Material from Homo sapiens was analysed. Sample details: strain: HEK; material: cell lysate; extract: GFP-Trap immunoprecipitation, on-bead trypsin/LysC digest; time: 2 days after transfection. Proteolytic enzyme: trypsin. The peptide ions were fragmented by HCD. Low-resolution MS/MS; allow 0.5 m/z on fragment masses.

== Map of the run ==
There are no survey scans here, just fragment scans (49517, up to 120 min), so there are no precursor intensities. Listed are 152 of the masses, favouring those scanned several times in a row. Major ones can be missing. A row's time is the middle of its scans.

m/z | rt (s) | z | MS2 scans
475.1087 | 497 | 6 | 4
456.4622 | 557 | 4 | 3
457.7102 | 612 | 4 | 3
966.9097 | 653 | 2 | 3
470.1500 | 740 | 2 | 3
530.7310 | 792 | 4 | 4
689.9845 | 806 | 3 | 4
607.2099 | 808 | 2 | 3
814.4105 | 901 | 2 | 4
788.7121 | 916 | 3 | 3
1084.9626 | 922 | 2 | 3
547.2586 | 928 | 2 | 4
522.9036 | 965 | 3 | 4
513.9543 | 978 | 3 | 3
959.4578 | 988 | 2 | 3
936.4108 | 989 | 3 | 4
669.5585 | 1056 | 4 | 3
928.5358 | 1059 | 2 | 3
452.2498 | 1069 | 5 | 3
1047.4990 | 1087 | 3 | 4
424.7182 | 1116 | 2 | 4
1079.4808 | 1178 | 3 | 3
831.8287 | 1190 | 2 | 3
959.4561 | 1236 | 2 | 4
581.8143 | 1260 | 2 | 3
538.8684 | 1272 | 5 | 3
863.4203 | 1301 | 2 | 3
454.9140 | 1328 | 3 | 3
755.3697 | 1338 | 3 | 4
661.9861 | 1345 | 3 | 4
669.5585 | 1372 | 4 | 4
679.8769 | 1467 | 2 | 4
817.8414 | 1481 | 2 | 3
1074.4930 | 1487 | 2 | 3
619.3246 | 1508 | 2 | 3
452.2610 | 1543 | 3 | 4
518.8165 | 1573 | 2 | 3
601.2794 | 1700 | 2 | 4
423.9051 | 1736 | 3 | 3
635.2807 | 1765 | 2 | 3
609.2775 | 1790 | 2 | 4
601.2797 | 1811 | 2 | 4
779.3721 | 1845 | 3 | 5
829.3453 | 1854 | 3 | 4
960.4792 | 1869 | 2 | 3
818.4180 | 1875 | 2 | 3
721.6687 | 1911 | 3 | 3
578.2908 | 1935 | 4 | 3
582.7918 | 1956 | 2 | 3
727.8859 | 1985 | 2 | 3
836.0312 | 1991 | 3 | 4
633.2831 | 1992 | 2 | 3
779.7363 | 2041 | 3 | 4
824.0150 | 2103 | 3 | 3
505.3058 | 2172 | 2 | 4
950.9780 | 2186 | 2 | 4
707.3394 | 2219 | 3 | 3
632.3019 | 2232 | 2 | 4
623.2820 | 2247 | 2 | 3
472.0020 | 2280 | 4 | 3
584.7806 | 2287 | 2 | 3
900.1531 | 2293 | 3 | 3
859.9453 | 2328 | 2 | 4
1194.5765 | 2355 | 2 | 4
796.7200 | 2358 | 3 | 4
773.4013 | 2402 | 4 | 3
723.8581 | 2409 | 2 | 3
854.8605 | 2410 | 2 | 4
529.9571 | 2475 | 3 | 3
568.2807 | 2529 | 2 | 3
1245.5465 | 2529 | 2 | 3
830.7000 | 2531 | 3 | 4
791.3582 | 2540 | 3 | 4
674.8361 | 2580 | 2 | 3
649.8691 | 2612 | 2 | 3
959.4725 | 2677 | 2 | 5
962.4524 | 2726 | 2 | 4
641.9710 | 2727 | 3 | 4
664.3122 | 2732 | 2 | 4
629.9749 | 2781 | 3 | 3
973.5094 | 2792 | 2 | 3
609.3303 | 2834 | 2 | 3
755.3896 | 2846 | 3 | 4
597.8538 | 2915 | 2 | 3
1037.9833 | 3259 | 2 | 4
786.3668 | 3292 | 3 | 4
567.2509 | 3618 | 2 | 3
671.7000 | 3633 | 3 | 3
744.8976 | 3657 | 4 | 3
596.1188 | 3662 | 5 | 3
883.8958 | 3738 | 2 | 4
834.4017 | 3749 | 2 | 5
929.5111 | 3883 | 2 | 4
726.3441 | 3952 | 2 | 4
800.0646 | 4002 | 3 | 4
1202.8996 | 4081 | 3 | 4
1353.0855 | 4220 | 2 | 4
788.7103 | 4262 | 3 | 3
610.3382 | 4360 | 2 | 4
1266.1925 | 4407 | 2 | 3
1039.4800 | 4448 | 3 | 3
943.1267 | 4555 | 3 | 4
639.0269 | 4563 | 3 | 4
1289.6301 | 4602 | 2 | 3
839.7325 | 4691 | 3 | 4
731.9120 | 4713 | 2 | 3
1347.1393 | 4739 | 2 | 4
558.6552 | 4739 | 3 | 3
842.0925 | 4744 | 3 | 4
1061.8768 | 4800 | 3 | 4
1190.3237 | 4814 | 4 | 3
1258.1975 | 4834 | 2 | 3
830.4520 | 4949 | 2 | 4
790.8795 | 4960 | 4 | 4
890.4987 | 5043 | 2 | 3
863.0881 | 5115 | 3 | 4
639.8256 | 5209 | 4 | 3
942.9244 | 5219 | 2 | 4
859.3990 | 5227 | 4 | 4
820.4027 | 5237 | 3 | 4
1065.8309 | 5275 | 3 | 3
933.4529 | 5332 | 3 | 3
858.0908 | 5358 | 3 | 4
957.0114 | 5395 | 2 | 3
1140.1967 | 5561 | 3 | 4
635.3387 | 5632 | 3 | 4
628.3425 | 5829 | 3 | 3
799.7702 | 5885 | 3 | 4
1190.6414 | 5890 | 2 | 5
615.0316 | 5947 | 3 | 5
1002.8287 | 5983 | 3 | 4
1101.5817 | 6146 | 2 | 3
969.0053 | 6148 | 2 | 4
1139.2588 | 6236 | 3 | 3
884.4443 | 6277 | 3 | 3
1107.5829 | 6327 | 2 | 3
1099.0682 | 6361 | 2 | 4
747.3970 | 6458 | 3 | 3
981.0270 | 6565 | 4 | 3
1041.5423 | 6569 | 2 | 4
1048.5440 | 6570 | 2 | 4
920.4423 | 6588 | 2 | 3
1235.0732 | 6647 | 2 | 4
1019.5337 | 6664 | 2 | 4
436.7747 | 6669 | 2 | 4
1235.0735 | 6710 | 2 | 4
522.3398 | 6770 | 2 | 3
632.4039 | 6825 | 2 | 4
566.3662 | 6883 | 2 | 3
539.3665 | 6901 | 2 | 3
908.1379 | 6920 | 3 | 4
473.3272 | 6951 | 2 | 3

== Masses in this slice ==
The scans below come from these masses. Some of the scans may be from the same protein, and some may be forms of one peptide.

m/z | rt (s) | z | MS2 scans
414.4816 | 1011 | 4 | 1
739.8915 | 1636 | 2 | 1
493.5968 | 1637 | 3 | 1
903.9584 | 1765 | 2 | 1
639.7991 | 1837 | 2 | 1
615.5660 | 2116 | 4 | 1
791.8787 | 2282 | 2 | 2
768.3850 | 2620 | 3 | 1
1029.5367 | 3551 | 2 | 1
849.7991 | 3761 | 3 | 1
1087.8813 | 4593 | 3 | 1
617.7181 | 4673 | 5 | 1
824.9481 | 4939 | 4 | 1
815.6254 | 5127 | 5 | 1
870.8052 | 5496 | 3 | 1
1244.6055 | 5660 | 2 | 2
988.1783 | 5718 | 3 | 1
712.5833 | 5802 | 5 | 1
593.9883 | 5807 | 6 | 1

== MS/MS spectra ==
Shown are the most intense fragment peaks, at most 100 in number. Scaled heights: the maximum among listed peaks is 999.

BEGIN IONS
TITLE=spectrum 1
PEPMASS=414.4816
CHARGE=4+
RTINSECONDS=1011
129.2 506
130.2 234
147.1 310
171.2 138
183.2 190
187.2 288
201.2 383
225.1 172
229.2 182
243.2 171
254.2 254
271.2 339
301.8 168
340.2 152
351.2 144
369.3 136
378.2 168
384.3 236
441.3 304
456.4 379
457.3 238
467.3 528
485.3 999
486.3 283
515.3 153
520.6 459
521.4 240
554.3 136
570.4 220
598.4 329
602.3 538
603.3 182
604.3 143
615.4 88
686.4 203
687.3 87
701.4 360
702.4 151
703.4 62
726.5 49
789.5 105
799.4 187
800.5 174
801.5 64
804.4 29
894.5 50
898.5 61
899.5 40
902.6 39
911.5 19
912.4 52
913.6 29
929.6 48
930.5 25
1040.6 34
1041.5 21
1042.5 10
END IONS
Peak labels: {"y1": 147.1, "y3": 378.2, "y4": 515.3, "y5": 602.3, "y5(2+)": 301.8, "y6": 701.4, "y6(2+)": 351.2, "y8": 929.6, "b2": 271.2, "b3": 384.3, "b4": 485.3, "b5": 598.4, "b6": 726.5, "y1-18": 129.2, "y8-18": 911.5, "y8-17": 912.4, "y9-17": 1040.6, "b2-17": 254.2, "b4-18": 467.3, "a5": 570.4, "b4(2+) or a2": 243.2, "y8-18(2+) or y12-18(3+)": 456.4, "b4 isotope": 486.3, "y5 isotope": 603.3, "y6 isotope": 702.4, "y8-17 isotope": 913.6, "y8 isotope": 930.5, "y9-17 isotope": 1041.5}
Peptide matches:
1. NRITLQEVVSHCKK - 0.90
Protein: Ras GTPase-activating-like protein IQGAP3 (IQGAP3, Q86VI3)

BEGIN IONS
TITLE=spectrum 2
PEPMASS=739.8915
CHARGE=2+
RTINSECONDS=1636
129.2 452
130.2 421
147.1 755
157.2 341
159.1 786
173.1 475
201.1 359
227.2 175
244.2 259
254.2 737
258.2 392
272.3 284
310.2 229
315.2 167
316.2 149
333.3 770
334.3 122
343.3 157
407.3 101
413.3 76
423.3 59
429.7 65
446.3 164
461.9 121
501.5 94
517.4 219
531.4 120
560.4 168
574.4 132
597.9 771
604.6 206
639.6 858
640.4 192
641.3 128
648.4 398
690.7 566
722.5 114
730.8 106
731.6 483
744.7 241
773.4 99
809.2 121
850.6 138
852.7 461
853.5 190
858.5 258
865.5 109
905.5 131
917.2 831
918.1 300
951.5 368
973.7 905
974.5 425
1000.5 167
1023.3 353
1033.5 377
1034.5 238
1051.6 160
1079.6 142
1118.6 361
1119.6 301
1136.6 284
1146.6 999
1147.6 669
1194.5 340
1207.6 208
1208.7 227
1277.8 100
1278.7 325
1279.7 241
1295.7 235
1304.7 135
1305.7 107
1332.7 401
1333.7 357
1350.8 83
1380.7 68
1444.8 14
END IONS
Peak labels: {"y1": 147.1, "y2": 333.3, "y3": 446.3, "y4": 574.4, "y6": 858.5, "y6(2+)": 429.7, "y7": 973.7, "y8": 1136.6, "y9": 1207.6, "y9(2+)": 604.6, "y10": 1278.7, "y11(2+)": 690.7, "b2": 201.1, "b3": 272.3, "b4": 343.3, "b8": 905.5, "b9": 1033.5, "b9(2+)": 517.4, "b10": 1146.6, "b11": 1332.7, "y1-18": 129.2, "b3-18": 254.2, "a2": 173.1, "a3": 244.2, "a11": 1304.7, "a4 or y2-18": 315.2, "precursor-18(2+)": 730.8, "immonium W": 159.1, "y7 isotope": 974.5, "b9 isotope": 1034.5, "b10 isotope": 1147.6, "y10 isotope": 1279.7, "b11 isotope": 1333.7}
Peptide matches:
1. VTAAYDRQQLWK - 0.99
Protein: Ras GTPase-activating-like protein IQGAP3 (IQGAP3, Q86VI3)

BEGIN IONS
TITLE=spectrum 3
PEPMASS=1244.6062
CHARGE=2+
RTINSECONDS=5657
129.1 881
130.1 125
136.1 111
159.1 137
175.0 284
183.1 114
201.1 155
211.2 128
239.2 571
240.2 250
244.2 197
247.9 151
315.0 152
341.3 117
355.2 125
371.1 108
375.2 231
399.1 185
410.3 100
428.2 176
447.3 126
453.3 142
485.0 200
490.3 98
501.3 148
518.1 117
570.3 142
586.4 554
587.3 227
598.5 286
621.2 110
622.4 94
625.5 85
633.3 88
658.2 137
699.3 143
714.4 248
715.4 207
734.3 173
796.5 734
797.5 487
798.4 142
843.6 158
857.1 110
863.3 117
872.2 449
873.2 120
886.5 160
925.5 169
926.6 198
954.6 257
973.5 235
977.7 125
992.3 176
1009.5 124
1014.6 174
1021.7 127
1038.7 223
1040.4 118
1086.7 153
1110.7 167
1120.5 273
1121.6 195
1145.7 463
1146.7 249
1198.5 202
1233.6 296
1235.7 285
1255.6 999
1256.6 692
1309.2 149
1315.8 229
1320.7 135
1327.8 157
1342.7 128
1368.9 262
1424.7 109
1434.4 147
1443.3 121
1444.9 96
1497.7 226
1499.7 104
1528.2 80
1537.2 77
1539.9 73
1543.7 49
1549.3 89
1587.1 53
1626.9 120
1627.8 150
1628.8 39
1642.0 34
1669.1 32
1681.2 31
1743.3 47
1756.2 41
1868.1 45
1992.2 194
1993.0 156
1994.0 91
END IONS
Peak labels: {"y1": 175.0, "y3": 375.2, "y5": 633.3, "y11": 1255.6, "y12": 1368.9, "y13": 1497.7, "y14": 1626.9, "y16": 1868.1, "y18(2+)": 1021.7, "b3": 447.3, "b4": 518.1, "b5": 621.2, "b6": 734.3, "b9": 1120.5, "b10": 1233.6, "b15(2+)": 872.2, "b8-18": 973.5, "a4": 490.3, "precursor-18(2+)": 1235.7, "b9 isotope": 1121.6, "y11 isotope": 1256.6, "y14 isotope": 1627.8}
Peptide matches:
1. WMEACLKEELPSPVELEESLR - 0.90
Protein: Ras GTPase-activating-like protein IQGAP3 (IQGAP3, Q86VI3)

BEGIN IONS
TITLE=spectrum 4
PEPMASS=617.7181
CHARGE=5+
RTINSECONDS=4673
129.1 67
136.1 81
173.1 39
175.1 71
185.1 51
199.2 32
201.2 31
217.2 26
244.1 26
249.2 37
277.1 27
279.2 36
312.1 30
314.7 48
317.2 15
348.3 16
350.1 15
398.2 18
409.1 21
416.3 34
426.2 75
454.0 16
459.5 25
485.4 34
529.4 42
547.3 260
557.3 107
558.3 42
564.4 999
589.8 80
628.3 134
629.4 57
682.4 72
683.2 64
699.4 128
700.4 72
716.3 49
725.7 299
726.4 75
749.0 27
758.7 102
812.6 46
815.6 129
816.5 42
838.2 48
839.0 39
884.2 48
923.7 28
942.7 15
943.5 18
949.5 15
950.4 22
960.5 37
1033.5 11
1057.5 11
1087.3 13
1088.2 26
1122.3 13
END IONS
Peak labels: {"y1": 175.1, "y2": 312.1, "y3": 426.2, "y4": 557.3, "y4(2+)": 279.2, "y5": 628.3, "y5(2+)": 314.7, "y6": 699.4, "y7": 812.6, "b2": 185.1, "b14(2+)": 815.6, "b18(3+)": 725.7, "b19(3+)": 758.7, "b15(3+) or y15-18(3+)": 589.8, "y4 isotope": 558.3, "y5 isotope": 629.4, "y6 isotope": 700.4}
Peptide matches:
1. ALRELDRFSVLNSQHMFEVLAAMNHR - 0.99
Protein: FAST kinase domain-containing protein 2, mitochondrial (FASTKD2, Q9NYY8)

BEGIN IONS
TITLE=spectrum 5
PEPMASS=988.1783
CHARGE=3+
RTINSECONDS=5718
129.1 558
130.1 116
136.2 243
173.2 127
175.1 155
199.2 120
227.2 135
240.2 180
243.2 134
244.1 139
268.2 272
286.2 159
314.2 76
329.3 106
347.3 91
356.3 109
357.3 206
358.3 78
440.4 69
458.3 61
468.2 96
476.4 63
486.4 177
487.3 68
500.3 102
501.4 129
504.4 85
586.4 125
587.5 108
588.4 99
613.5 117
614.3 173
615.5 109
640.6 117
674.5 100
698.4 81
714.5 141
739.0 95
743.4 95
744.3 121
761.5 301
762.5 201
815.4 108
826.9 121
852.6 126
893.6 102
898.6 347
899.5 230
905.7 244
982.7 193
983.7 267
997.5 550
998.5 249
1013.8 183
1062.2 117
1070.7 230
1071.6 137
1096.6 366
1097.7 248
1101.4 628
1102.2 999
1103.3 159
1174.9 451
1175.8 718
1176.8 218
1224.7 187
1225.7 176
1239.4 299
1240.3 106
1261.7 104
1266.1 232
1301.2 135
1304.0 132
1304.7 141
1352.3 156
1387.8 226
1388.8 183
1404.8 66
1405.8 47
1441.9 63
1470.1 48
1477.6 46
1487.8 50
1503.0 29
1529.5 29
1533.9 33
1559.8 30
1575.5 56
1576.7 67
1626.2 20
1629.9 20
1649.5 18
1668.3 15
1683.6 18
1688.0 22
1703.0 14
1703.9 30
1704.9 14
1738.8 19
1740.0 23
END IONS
Peak labels: {"y1": 175.1, "y3": 501.4, "y7": 898.6, "y8": 997.5, "y9": 1096.6, "y10": 1224.7, "y11": 1387.8, "y14": 1703.0, "y16(3+)": 640.6, "y19(2+)": 1101.4, "y21(2+)": 1239.4, "b2": 173.2, "b3": 286.2, "b4": 357.3, "b5": 486.4, "b7": 761.5, "b13(2+)": 674.5, "b14(2+)": 739.0, "b16": 1738.8, "b18(2+)": 983.7, "b3-18": 268.2, "b5-18": 468.2, "b7-18": 743.4, "a4": 329.3, "a5": 458.3, "a6": 586.4, "y4 or b6": 614.3, "y20(2+) or b22(2+)": 1174.9, "immonium Y": 136.2, "y7 isotope": 899.5, "y8 isotope": 998.5, "y9 isotope": 1097.7, "y10 isotope": 1225.7, "y11 isotope": 1388.8, "b16 isotope": 1740.0}
Peptide matches:
1. ATLAEKFPDATDSEVYKVVGNLLYYR - 0.99
Protein: Ras GTPase-activating-like protein IQGAP3 (IQGAP3, Q86VI3)

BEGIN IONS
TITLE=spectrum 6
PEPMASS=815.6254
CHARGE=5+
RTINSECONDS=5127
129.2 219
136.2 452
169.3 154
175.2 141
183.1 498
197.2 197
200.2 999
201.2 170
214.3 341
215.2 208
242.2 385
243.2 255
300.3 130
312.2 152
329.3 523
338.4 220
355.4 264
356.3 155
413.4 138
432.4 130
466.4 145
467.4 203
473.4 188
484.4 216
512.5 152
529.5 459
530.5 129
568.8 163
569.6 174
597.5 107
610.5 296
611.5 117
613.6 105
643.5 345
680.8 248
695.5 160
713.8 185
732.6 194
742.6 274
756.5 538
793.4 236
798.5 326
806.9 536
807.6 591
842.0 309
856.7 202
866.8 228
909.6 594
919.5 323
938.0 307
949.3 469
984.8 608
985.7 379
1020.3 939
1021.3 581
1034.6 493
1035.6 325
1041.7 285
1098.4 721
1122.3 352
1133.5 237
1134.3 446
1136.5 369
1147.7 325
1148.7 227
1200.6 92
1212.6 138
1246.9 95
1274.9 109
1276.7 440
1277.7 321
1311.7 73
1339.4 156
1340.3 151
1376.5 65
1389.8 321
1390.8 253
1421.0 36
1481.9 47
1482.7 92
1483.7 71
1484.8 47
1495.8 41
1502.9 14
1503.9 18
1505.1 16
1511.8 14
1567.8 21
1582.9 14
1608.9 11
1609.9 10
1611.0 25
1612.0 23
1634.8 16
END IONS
Peak labels: {"y1": 175.2, "y4": 473.4, "y5": 610.5, "y13": 1482.7, "y15(2+)": 856.7, "y17(2+)": 949.3, "y18(2+)": 984.8, "y19(2+)": 1020.3, "y21(2+)": 1098.4, "y21(3+)": 732.6, "y22(2+)": 1133.5, "y22(3+)": 756.5, "y25(2+)": 1311.7, "y26(2+)": 1376.5, "y31(3+)": 1122.3, "b2": 200.2, "b3": 329.3, "y28-18(2+)": 1495.8, "b3-17": 312.2, "y5 isotope": 611.5, "y13 isotope": 1483.7}
Peptide matches:
1. AQELGLVELLEKEEVQAGVAAANTKGDQEQAMLHAVQR - 0.99
Protein: Ras GTPase-activating-like protein IQGAP3 (IQGAP3, Q86VI3)

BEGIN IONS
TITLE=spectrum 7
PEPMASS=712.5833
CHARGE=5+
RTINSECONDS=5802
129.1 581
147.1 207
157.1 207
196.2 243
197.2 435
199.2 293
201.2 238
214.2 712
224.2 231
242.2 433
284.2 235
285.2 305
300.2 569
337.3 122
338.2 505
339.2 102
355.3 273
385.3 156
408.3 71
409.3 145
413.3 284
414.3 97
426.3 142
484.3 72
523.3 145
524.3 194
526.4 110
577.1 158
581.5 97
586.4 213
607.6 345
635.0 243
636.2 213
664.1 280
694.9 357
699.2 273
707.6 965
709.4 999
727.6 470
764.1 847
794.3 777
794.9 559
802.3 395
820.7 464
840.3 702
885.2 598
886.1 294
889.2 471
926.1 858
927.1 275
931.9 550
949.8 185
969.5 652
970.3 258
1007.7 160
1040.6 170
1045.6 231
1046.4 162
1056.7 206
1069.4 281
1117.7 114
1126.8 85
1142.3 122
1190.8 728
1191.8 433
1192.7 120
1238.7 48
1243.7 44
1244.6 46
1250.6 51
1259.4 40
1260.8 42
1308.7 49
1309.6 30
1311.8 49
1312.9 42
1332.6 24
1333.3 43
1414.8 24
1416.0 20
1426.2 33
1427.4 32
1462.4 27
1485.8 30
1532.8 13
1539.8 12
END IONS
Peak labels: {"y1": 147.1, "y2": 284.2, "y10": 1126.8, "y11(2+)": 607.6, "y12(2+)": 664.1, "y13(2+)": 707.6, "y14(2+)": 764.1, "y15(2+)": 820.7, "y16(2+)": 885.2, "y21(2+)": 1142.3, "y22(2+)": 1190.8, "y22(3+)": 794.3, "y23(2+)": 1259.4, "y24(2+)": 1332.6, "y24(3+)": 889.2, "y25(3+)": 931.9, "y26(3+)": 969.5, "b2": 242.2, "y1-18": 129.1, "y12-18": 1308.7, "b2-18": 224.2, "b5-18": 523.3, "b5-17": 524.3, "b23-18(2+)": 1243.7, "a2": 214.2, "b3-18 or y3-18": 337.3, "b3-17 or y3-17": 338.2, "y3 or b3": 355.3, "b4-17 or y4-17": 409.3, "y4 or b4": 426.3, "y28(3+) or b28(3+)": 1045.6, "precursor-18(5+)": 709.4}
Peptide matches:
1. QLLADIIQFHPGDTLKEILSLSASREQEAAHK - 0.99
Protein: Ras GTPase-activating-like protein IQGAP3 (IQGAP3, Q86VI3)

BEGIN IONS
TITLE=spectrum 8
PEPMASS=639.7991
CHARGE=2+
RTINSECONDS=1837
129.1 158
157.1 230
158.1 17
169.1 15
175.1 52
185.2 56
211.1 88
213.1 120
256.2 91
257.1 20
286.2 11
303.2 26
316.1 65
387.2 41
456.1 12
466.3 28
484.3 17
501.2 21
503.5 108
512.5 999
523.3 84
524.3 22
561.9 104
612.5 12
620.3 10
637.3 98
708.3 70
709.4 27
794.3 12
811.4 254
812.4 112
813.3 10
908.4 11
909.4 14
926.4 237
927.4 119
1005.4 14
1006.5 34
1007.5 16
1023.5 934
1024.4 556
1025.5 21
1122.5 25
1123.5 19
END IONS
Peak labels: {"y1": 175.1, "y2": 303.2, "y3": 466.3, "y4": 523.3, "y5": 637.3, "y6": 708.3, "y7": 811.4, "y8": 926.4, "y9": 1023.5, "y9(2+)": 512.5, "y10": 1122.5, "y10(2+)": 561.9, "b2": 157.1, "b3": 256.2, "y9-18": 1005.4, "y9-17": 1006.5, "a2": 129.1, "y4 isotope": 524.3, "y6 isotope": 709.4, "y7 isotope": 812.4, "y8 isotope": 927.4, "y9-17 isotope": 1007.5, "y9 isotope": 1024.4, "y10 isotope": 1123.5}
Peptide matches:
1. GVVPDCANGYQR - 0.90
Protein: Ras GTPase-activating-like protein IQGAP3 (IQGAP3, Q86VI3)

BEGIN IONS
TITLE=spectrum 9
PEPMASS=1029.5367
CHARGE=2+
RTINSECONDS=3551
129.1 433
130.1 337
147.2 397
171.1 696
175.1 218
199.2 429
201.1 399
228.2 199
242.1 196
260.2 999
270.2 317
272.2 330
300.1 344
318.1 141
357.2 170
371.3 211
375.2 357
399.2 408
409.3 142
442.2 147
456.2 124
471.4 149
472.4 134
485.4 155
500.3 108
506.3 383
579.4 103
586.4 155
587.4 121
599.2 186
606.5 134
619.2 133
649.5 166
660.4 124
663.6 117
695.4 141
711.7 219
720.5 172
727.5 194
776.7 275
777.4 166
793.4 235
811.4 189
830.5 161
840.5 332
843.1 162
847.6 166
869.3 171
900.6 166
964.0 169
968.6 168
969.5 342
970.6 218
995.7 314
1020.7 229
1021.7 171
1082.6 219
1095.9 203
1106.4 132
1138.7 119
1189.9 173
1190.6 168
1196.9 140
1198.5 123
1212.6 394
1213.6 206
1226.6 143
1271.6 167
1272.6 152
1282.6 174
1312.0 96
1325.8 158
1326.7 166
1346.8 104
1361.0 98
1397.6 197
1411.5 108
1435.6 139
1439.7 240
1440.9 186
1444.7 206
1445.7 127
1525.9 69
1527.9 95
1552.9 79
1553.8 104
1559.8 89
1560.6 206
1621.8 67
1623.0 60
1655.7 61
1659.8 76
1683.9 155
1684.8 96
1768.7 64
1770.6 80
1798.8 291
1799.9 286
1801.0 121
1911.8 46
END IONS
Peak labels: {"y1": 147.2, "y2": 260.2, "y3": 375.2, "y4": 506.3, "b2": 270.2, "b3": 357.2, "b4": 471.4, "b5": 599.2, "b6": 727.5, "b7": 840.5, "b8": 969.5, "b8(2+)": 485.4, "b10": 1212.6, "b11": 1325.8, "b11(2+)": 663.6, "b12": 1439.7, "b12(2+)": 720.5, "b13": 1552.9, "b14": 1683.9, "b15": 1798.8, "b16": 1911.8, "y1-18": 129.1, "a14": 1655.7, "y2-18 or a2": 242.1, "precursor-18(2+)": 1020.7, "b8 isotope": 970.6, "b10 isotope": 1213.6, "b15 isotope": 1799.9}
Peptide matches:
1. IRSNQQLEQDLNIMDIK - 0.99
Protein: Ras GTPase-activating-like protein IQGAP3 (IQGAP3, Q86VI3)

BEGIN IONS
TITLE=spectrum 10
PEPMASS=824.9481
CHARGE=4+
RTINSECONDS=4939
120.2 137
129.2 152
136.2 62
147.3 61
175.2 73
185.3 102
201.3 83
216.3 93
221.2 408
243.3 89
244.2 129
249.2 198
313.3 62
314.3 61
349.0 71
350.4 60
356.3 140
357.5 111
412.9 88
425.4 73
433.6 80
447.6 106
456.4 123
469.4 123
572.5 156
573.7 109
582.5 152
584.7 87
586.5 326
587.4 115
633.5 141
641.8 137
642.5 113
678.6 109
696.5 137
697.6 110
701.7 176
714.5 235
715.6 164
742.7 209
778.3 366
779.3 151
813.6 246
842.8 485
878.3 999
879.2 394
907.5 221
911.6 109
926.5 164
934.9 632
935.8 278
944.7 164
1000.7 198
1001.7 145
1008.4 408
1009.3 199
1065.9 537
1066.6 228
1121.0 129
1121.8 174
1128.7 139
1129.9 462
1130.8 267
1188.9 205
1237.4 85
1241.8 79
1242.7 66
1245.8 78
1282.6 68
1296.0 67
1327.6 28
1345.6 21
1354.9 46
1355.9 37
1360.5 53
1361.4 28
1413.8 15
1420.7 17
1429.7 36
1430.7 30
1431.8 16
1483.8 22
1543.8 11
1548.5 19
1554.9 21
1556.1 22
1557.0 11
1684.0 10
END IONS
Peak labels: {"y1": 147.3, "y8": 1000.7, "y9": 1128.7, "y10": 1241.8, "y11": 1354.9, "y12": 1483.8, "y12(2+)": 742.7, "y13": 1554.9, "y13(2+)": 778.3, "y14": 1684.0, "y14(2+)": 842.8, "y15(2+)": 878.3, "y16(2+)": 934.9, "y17(2+)": 1008.4, "y18(2+)": 1065.9, "y19(2+)": 1129.9, "y21(2+)": 1237.4, "b3": 356.3, "b4": 469.4, "b5": 582.5, "b6": 696.5, "b6(2+)": 349.0, "b7(2+)": 412.9, "b8": 911.6, "b8(2+)": 456.4, "b10(2+)": 584.7, "b11": 1282.6, "b11(2+)": 641.8, "b12": 1429.7, "b16(2+)": 907.5, "y8 isotope": 1001.7, "y10 isotope": 1242.7, "y11 isotope": 1355.9, "b12 isotope": 1430.7, "y13 isotope": 1556.1}
Peptide matches:
1. FAHLLNQSQQDFLAEAELLKLQEEVVRK - 0.99
Protein: Ras GTPase-activating-like protein IQGAP3 (IQGAP3, Q86VI3)

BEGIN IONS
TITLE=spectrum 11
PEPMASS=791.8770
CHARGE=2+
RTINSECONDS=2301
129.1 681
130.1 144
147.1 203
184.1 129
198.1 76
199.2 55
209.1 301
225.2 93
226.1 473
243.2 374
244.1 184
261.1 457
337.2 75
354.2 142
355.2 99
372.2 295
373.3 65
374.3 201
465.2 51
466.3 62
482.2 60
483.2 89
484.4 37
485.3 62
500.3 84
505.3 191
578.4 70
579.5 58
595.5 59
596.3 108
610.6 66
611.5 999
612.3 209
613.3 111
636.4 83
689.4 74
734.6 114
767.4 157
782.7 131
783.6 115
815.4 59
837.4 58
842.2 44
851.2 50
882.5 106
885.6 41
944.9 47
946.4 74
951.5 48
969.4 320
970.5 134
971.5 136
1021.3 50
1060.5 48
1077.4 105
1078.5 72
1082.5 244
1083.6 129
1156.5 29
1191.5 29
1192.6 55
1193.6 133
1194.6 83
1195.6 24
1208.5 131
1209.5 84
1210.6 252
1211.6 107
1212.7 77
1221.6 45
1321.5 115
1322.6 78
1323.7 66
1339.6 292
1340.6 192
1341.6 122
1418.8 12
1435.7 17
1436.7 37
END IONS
Peak labels: {"y1": 147.1, "y2": 261.1, "y3": 374.3, "y4": 505.3, "y5": 636.4, "y6": 767.4, "y7": 882.5, "y8": 969.4, "y8(2+)": 485.3, "y9": 1082.5, "y10": 1210.6, "y11": 1339.6, "y12(2+)": 734.6, "b2": 243.2, "b3": 372.2, "b4": 500.3, "b5": 613.3, "b7": 815.4, "b8": 946.4, "b9": 1077.4, "b10": 1208.5, "b11": 1321.5, "b12": 1435.7, "y1-18": 129.1, "y8-18": 951.5, "y10-18": 1192.6, "y10-17": 1193.6, "b2-18": 225.2, "b2-17": 226.1, "b3-18": 354.2, "b4-18": 482.2, "b4-17": 483.2, "b5-17": 596.3, "b9-17": 1060.5, "b10-17": 1191.5, "b12-17": 1418.8, "b3 isotope": 373.3, "b4-17 isotope": 484.4, "y8 isotope": 970.5, "b9 isotope": 1078.5, "y9 isotope": 1083.6, "y10-17 isotope": 1194.6, "b10 isotope": 1209.5, "y10 isotope": 1211.6, "y11 isotope": 1340.6}
Peptide matches:
1. NKEQLSDMMMINK via the M+1 peak - 0.90
Protein: Ras GTPase-activating-like protein IQGAP1 (IQGAP1, P46940)

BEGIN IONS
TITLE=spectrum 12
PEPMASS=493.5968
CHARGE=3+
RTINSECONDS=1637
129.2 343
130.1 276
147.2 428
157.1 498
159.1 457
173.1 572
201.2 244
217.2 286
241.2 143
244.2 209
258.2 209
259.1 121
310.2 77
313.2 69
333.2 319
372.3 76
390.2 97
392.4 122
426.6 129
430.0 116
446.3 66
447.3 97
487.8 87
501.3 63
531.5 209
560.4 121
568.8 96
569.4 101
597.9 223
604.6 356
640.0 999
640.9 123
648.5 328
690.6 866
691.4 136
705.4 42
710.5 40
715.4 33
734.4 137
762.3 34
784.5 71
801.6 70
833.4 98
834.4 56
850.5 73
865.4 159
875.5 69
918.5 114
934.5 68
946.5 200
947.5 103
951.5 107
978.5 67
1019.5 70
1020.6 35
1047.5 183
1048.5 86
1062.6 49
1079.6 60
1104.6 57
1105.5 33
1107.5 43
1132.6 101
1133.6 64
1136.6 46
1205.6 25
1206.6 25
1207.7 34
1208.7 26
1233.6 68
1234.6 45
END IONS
The same neutral mass as scan 2, in a different charge state and at about the same time. The peaks in common include that scan's y1, y2, y3, y6(2+), y8, y9, y9(2+) and y11(2+).
Peak labels: {"y1": 147.2, "y2": 333.2, "y3": 446.3, "y6(2+)": 430.0, "y8": 1136.6, "y8(2+)": 568.8, "y9": 1207.7, "y9(2+)": 604.6, "y10(2+)": 640.0, "y11(2+)": 690.6, "b2": 201.2, "y1-18": 129.2, "a2": 173.1, "a3": 244.2, "immonium W": 159.1, "y9 isotope": 1208.7}
Peptide matches:
1. VTAAYDRQQLWK - 0.99
Protein: Ras GTPase-activating-like protein IQGAP3 (IQGAP3, Q86VI3)

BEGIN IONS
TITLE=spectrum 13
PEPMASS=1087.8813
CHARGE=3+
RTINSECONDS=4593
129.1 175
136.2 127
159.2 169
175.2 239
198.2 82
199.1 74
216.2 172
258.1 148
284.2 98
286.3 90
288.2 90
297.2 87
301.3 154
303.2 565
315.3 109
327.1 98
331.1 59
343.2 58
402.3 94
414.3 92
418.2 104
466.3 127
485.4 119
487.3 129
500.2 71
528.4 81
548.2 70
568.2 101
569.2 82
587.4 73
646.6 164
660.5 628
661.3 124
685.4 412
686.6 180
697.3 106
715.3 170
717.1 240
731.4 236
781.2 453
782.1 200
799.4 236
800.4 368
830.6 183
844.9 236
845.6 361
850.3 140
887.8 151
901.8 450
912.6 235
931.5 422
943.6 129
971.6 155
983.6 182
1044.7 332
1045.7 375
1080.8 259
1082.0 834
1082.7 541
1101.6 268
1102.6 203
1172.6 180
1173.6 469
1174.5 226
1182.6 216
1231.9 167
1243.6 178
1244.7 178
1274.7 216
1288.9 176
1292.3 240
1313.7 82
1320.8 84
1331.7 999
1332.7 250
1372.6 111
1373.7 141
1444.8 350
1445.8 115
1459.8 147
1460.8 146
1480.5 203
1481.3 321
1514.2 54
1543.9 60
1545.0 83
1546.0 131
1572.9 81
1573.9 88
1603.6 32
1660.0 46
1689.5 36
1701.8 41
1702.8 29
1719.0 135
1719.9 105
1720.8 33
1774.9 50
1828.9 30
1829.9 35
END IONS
Peak labels: {"y1": 175.2, "y2": 288.2, "y5": 685.4, "y6": 800.4, "y9": 1101.6, "y10": 1172.6, "y11": 1243.6, "y12": 1372.6, "y13": 1459.8, "y14": 1572.9, "y16": 1828.9, "y17(2+)": 971.6, "y22(2+)": 1231.9, "b7": 799.4, "b8": 912.6, "b9": 983.6, "b11": 1182.6, "b12(2+)": 660.5, "b13(2+)": 717.1, "b14(2+)": 781.2, "b15(2+)": 844.9, "b16(2+)": 901.8, "b19(3+)": 697.3, "b20(2+)": 1080.8, "b22(2+)": 1173.6, "b24(2+)": 1288.9, "a1 or b2(2+)": 129.1, "b19(2+) or y8": 1044.7, "precursor-18(3+)": 1082.0, "y5 isotope": 686.6, "y9 isotope": 1102.6, "y13 isotope": 1460.8, "y14 isotope": 1573.9, "y16 isotope": 1829.9}
Peptide matches:
1. RVEELGDLAQAHIQQLSEAAGEDDHFLIR via the M+1 peak - 0.65
2. RVEELGDLAQAHIQQ[+0.9840]LSEAAGEDDHFLIR - 0.15
Protein: RAB7A-interacting MON1-CCZ1 complex subunit 1 (RIMOC1, A6NDU8), if the peptide is right

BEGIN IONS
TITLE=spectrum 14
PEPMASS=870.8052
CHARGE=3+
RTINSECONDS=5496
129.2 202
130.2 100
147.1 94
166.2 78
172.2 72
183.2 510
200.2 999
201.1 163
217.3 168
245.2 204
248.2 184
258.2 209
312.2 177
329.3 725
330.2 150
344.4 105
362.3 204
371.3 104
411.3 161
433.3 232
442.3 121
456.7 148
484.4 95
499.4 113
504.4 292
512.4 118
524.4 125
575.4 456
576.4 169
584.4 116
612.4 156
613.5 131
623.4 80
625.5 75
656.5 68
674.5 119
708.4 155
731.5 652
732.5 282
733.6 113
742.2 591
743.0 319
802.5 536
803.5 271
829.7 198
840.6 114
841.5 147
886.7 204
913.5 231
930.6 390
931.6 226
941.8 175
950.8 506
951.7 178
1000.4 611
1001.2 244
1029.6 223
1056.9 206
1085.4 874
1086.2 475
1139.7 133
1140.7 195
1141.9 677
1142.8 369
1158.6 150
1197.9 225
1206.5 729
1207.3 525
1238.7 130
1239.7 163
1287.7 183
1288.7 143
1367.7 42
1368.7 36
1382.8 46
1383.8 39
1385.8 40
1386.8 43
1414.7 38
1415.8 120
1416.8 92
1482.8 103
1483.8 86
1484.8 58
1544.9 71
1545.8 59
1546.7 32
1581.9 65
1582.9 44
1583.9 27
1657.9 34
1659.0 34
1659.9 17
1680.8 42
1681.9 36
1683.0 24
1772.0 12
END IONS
Compared with scan 6, the neutral mass is about 1463.70 Da lighter. The peaks in common include that scan's b2 and b3. Shifted by that mass, divided by the ion's charge: scan 6's y17(2+) to 217.3 (y4(2+) here).
Peak labels: {"y1": 147.1, "y2": 248.2, "y3": 362.3, "y4": 433.3, "y4(2+)": 217.3, "y5": 504.4, "y6": 575.4, "y7": 674.5, "y8": 731.5, "y9": 802.5, "y10": 930.6, "y11": 1029.6, "y12": 1158.6, "y13": 1287.7, "y14": 1415.8, "y14(2+)": 708.4, "y15": 1544.9, "y16": 1657.9, "y16(2+)": 829.7, "y18(2+)": 950.8, "y19(2+)": 1000.4, "y20(2+)": 1056.9, "y21(2+)": 1085.4, "y22(2+)": 1141.9, "y23(2+)": 1206.5, "b2": 200.2, "b3": 329.3, "b4": 442.3, "b5": 499.4, "b6": 612.4, "b8": 840.6, "b14": 1581.9, "y1-18": 129.2, "y3-18": 344.4, "y7-18": 656.5, "y10-17": 913.5, "y12-18": 1140.7, "y18-18(2+)": 941.8, "b2-17": 183.2, "b3-17": 312.2, "a2": 172.2, "a6": 584.4, "y6 isotope": 576.4, "y8 isotope": 732.5, "y9 isotope": 803.5, "y10 isotope": 931.6, "y13 isotope": 1288.7, "y14 isotope": 1416.8, "y15 isotope": 1545.8, "b14 isotope": 1582.9, "y16 isotope": 1659.0}
Peptide matches:
1. AQELGLVELLEKEEVQAGVAAANTK - 0.99
Protein: Ras GTPase-activating-like protein IQGAP3 (IQGAP3, Q86VI3)

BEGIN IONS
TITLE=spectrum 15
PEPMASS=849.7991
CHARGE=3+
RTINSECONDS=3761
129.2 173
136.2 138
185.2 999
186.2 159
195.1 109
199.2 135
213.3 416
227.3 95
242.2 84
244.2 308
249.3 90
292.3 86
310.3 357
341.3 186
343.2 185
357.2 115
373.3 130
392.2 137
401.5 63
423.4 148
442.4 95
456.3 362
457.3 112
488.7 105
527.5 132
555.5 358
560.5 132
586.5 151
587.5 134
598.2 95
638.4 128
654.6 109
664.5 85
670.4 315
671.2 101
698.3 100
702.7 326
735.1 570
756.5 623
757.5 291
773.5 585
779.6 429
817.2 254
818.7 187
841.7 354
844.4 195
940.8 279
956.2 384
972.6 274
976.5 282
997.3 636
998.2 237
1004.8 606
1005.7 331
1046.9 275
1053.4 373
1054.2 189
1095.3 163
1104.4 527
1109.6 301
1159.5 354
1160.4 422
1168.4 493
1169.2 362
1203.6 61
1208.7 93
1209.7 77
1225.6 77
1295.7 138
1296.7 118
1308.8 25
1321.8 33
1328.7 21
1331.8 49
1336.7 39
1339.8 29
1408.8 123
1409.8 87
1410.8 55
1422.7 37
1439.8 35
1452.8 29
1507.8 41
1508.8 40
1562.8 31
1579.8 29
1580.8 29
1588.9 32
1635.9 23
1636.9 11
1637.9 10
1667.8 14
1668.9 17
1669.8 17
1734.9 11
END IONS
Peak labels: {"y2": 310.3, "y3": 423.4, "y4": 560.5, "y6": 756.5, "y8": 972.6, "y9": 1109.6, "y10": 1208.7, "y11": 1295.7, "y12": 1408.8, "y13": 1507.8, "y14": 1635.9, "y14(2+)": 818.7, "y16(2+)": 940.8, "y17(2+)": 997.3, "y18(2+)": 1046.9, "y18(3+)": 698.3, "y19(2+)": 1104.4, "y20(2+)": 1168.4, "y21(3+)": 817.2, "b2": 213.3, "b3": 341.3, "b4": 456.3, "b12": 1339.8, "b12(2+)": 670.4, "b16(3+)": 598.2, "y1-18": 129.2, "y2-18": 292.3, "y19-18(2+)": 1095.3, "b2-18": 195.1, "b12-18": 1321.8, "a2": 185.2, "b5 or y9(2+)": 555.5, "immonium Y": 136.2, "b4 isotope": 457.3, "y6 isotope": 757.5, "y10 isotope": 1209.7, "y11 isotope": 1296.7, "y12 isotope": 1409.8, "y13 isotope": 1508.8, "y14 isotope": 1636.9}
Peptide matches:
1. VIQDVLEDKVLSVHTDPVHLYK - 0.99
Protein: Ras GTPase-activating-like protein IQGAP3 (IQGAP3, Q86VI3)

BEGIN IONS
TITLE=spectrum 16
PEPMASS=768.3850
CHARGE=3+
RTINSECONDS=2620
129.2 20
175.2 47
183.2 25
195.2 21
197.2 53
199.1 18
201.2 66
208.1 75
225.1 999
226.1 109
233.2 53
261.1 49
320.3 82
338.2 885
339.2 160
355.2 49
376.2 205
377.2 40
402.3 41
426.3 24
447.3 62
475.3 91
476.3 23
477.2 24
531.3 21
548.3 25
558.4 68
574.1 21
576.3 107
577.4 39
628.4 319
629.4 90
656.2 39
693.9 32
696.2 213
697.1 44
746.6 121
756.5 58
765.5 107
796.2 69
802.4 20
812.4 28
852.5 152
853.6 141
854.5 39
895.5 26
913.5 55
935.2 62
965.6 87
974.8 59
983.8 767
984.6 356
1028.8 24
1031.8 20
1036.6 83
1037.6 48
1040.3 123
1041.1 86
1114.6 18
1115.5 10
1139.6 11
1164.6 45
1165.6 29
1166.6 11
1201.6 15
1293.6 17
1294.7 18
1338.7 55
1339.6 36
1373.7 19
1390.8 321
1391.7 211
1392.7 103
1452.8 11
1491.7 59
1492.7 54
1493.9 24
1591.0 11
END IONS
Peak labels: {"y1": 175.2, "y3": 402.3, "y4": 531.3, "y5": 628.4, "y6": 765.5, "y7": 852.5, "y8": 965.6, "y9": 1036.6, "y10": 1164.6, "y11": 1293.6, "y12": 1390.8, "y12(2+)": 696.2, "y13": 1491.7, "y13(2+)": 746.6, "y14": 1591.0, "y14(2+)": 796.2, "y16(2+)": 935.2, "y17(2+)": 983.8, "y18(2+)": 1040.3, "b2": 225.1, "b3": 338.2, "b7": 812.4, "b8": 913.5, "b10": 1139.6, "b12": 1338.7, "b3-18": 320.3, "b8-18": 895.5, "a2": 197.2, "y5 isotope": 629.4, "y9 isotope": 1037.6, "y10 isotope": 1165.6, "b12 isotope": 1339.6, "y12 isotope": 1391.7, "y13 isotope": 1492.7}
Peptide matches:
1. SHLPYDVTPEQALSHPEVQR - 0.99
Protein: Ras GTPase-activating-like protein IQGAP3 (IQGAP3, Q86VI3)

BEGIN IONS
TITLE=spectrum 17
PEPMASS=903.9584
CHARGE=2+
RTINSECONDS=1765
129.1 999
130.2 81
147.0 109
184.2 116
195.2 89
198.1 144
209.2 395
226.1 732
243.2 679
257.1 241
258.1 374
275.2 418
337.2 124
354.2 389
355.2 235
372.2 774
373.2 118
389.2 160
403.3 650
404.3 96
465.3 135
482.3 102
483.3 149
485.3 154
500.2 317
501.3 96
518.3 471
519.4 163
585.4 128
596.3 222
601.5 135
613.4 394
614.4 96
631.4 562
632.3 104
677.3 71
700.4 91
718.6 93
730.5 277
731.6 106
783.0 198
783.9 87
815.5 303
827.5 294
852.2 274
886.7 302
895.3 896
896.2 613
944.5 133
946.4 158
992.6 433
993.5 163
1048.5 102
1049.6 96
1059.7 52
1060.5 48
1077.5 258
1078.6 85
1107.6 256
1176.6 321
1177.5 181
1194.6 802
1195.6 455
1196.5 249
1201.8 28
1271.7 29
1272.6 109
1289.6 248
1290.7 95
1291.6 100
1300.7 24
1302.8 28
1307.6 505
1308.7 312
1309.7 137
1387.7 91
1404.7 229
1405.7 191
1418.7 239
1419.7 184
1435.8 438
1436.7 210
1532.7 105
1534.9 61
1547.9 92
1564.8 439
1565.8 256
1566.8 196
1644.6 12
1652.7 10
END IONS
Peak labels: {"y1": 147.0, "y2": 275.2, "y3": 403.3, "y4": 518.3, "y5": 631.4, "y6": 730.5, "y8": 992.6, "y9": 1107.6, "y10": 1194.6, "y11": 1307.6, "y12": 1435.8, "y12(2+)": 718.6, "y13": 1564.8, "y13(2+)": 783.0, "b2": 243.2, "b3": 372.2, "b4": 500.2, "b5": 613.4, "b6": 700.4, "b7": 815.5, "b8": 946.4, "b9": 1077.5, "b10": 1176.6, "b11": 1289.6, "b12": 1404.7, "b13": 1532.7, "y1-18": 129.1, "y2-18": 257.1, "y2-17": 258.1, "y12-17": 1418.7, "b2-17": 226.1, "b3-18": 354.2, "b4-18": 482.3, "b4-17": 483.3, "b5-17": 596.3, "b9-18": 1059.7, "b11-18": 1271.7, "b11-17": 1272.6, "b12-17": 1387.7, "a5": 585.4, "precursor-18(2+)": 895.3, "b3 isotope": 373.2, "y3 isotope": 404.3, "y4 isotope": 519.4, "y5 isotope": 632.3, "y6 isotope": 731.6, "y8 isotope": 993.5, "b9 isotope": 1078.6, "b10 isotope": 1177.5, "y10 isotope": 1195.6, "y11 isotope": 1308.7, "b12 isotope": 1405.7, "y12-17 isotope": 1419.7, "y12 isotope": 1436.7, "y13 isotope": 1565.8}
Peptide matches:
1. NKEQLSDMMVLDKQK - 0.99
Protein: Ras GTPase-activating-like protein IQGAP3 (IQGAP3, Q86VI3)

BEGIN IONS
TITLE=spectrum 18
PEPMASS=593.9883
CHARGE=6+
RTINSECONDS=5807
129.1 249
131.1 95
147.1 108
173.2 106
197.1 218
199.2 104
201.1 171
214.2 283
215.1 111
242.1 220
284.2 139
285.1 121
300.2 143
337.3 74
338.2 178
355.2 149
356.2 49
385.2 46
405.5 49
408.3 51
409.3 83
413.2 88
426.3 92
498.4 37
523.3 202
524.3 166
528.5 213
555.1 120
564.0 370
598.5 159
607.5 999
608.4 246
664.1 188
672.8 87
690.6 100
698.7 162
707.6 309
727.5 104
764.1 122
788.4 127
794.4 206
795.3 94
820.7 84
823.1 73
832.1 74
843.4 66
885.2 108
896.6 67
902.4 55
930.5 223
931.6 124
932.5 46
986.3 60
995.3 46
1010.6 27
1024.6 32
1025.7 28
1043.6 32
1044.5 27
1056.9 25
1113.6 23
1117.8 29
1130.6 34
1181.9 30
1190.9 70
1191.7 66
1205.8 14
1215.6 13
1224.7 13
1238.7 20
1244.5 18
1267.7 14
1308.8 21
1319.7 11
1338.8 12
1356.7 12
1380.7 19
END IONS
Same neutral mass as scan 7, at another charge and at about the same time. Shared peaks include scan 7's y2, y11(2+), y12(2+), y13(2+), y14(2+), y15(2+), y16(2+) and y22(2+).
Peak labels: {"y1": 147.1, "y2": 284.2, "y5": 555.1, "y9(2+)": 528.5, "y10(2+)": 564.0, "y11(2+)": 607.5, "y12(2+)": 664.1, "y13(2+)": 707.6, "y14(2+)": 764.1, "y15(2+)": 820.7, "y16(2+)": 885.2, "y20(2+)": 1113.6, "y22(2+)": 1190.9, "b2": 242.1, "b15(2+)": 832.1, "y1-18": 129.1, "y12-18": 1308.8, "b5-18": 523.3, "b9-18": 1024.6, "a2": 214.2, "b3-17 or y3-17": 338.2, "y3 or b3": 355.2, "b4-17 or y4-17": 409.3, "y4 or b4": 426.3, "y7-18 or y22(3+)": 794.4}
Peptide matches:
1. QLLADIIQFHPGDTLKEILSLSASREQEAAHK - 0.99
Protein: Ras GTPase-activating-like protein IQGAP3 (IQGAP3, Q86VI3)

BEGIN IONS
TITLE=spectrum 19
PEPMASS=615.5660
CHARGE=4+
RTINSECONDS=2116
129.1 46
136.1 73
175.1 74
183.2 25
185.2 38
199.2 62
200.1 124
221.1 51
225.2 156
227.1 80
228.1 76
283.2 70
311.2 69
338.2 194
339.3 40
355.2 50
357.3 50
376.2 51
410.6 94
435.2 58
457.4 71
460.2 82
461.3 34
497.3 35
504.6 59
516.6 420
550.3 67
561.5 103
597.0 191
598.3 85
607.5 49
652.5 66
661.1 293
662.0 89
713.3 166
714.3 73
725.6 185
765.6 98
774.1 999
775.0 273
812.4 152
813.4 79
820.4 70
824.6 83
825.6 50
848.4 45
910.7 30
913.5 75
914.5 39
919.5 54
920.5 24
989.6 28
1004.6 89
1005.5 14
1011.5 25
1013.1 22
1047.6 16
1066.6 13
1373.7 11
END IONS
Relative to scan 16, the neutral mass is about 156.10 Da heavier. Recurring here: scan 16's b2, b3, b7, b8 and y1. Moved by the same mass, divided by the ion's charge: scan 16's y12(2+) to 774.1 (y13(2+) here), y13(2+) to 824.6 (y14(2+) here), y16(2+) to 1013.1 (y17(2+) here).
Peak labels: {"y1": 175.1, "y10(2+)": 597.0, "y12(2+)": 725.6, "y13(2+)": 774.1, "y13(3+)": 516.6, "y14(2+)": 824.6, "y17(2+)": 1013.1, "b2": 225.2, "b3": 338.2, "b4": 435.2, "b5": 598.3, "b6": 713.3, "b6(2+)": 357.3, "b7": 812.4, "b8": 913.5, "b8(2+)": 457.4, "y9(2+) or b10-18(2+)": 561.5, "y11(2+) or b12-18(2+)": 661.1, "immonium Y": 136.1, "b6 isotope": 714.3, "b7 isotope": 813.4, "b8 isotope": 914.5}
Peptide matches:
1. SHLPYDVTPEQALSHPEVQRR - 0.99
Protein: Ras GTPase-activating-like protein IQGAP3 (IQGAP3, Q86VI3)

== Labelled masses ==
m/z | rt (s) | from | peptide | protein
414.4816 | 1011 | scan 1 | NRITLQEVVSHCKK | IQGAP3
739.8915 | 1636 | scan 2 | VTAAYDRQQLWK | IQGAP3
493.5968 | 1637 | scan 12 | VTAAYDRQQLWK | IQGAP3
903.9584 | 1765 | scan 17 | NKEQLSDMMVLDKQK | IQGAP3
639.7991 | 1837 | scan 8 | GVVPDCANGYQR | IQGAP3
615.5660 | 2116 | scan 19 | SHLPYDVTPEQALSHPEVQRR | IQGAP3
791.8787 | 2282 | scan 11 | NKEQLSDMMMINK via the M+1 peak | IQGAP1
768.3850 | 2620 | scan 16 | SHLPYDVTPEQALSHPEVQR | IQGAP3
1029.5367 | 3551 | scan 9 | IRSNQQLEQDLNIMDIK | IQGAP3
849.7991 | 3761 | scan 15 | VIQDVLEDKVLSVHTDPVHLYK | IQGAP3
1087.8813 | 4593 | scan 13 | RVEELGDLAQAHIQQLSEAAGEDDHFLIR via the M+1 peak (uncertain) | RIMOC1, if the peptide is right
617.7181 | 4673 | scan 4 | ALRELDRFSVLNSQHMFEVLAAMNHR | FASTKD2
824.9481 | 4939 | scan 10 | FAHLLNQSQQDFLAEAELLKLQEEVVRK | IQGAP3
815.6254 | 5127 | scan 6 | AQELGLVELLEKEEVQAGVAAANTKGDQEQAMLHAVQR | IQGAP3
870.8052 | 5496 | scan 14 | AQELGLVELLEKEEVQAGVAAANTK | IQGAP3
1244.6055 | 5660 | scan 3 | WMEACLKEELPSPVELEESLR | IQGAP3
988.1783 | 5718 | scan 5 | ATLAEKFPDATDSEVYKVVGNLLYYR | IQGAP3
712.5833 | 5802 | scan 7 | QLLADIIQFHPGDTLKEILSLSASREQEAAHK | IQGAP3
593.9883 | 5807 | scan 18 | QLLADIIQFHPGDTLKEILSLSASREQEAAHK | IQGAP3

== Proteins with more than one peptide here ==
- Scans 1, 2, 3, 5, 6, 7, 8, 9, 10, 12, 14, 15, 16, 17, 18 and 19: 14 peptides of Ras GTPase-activating-like protein IQGAP3 (IQGAP3, Q86VI3). These scans cover residues 43-63, 346-383, 641-652, 717-728, 857-901, 908-921, 926-940, 1059-1080, 1094-1114, 1153-1178 and 1371-1402 of its 1631 residues.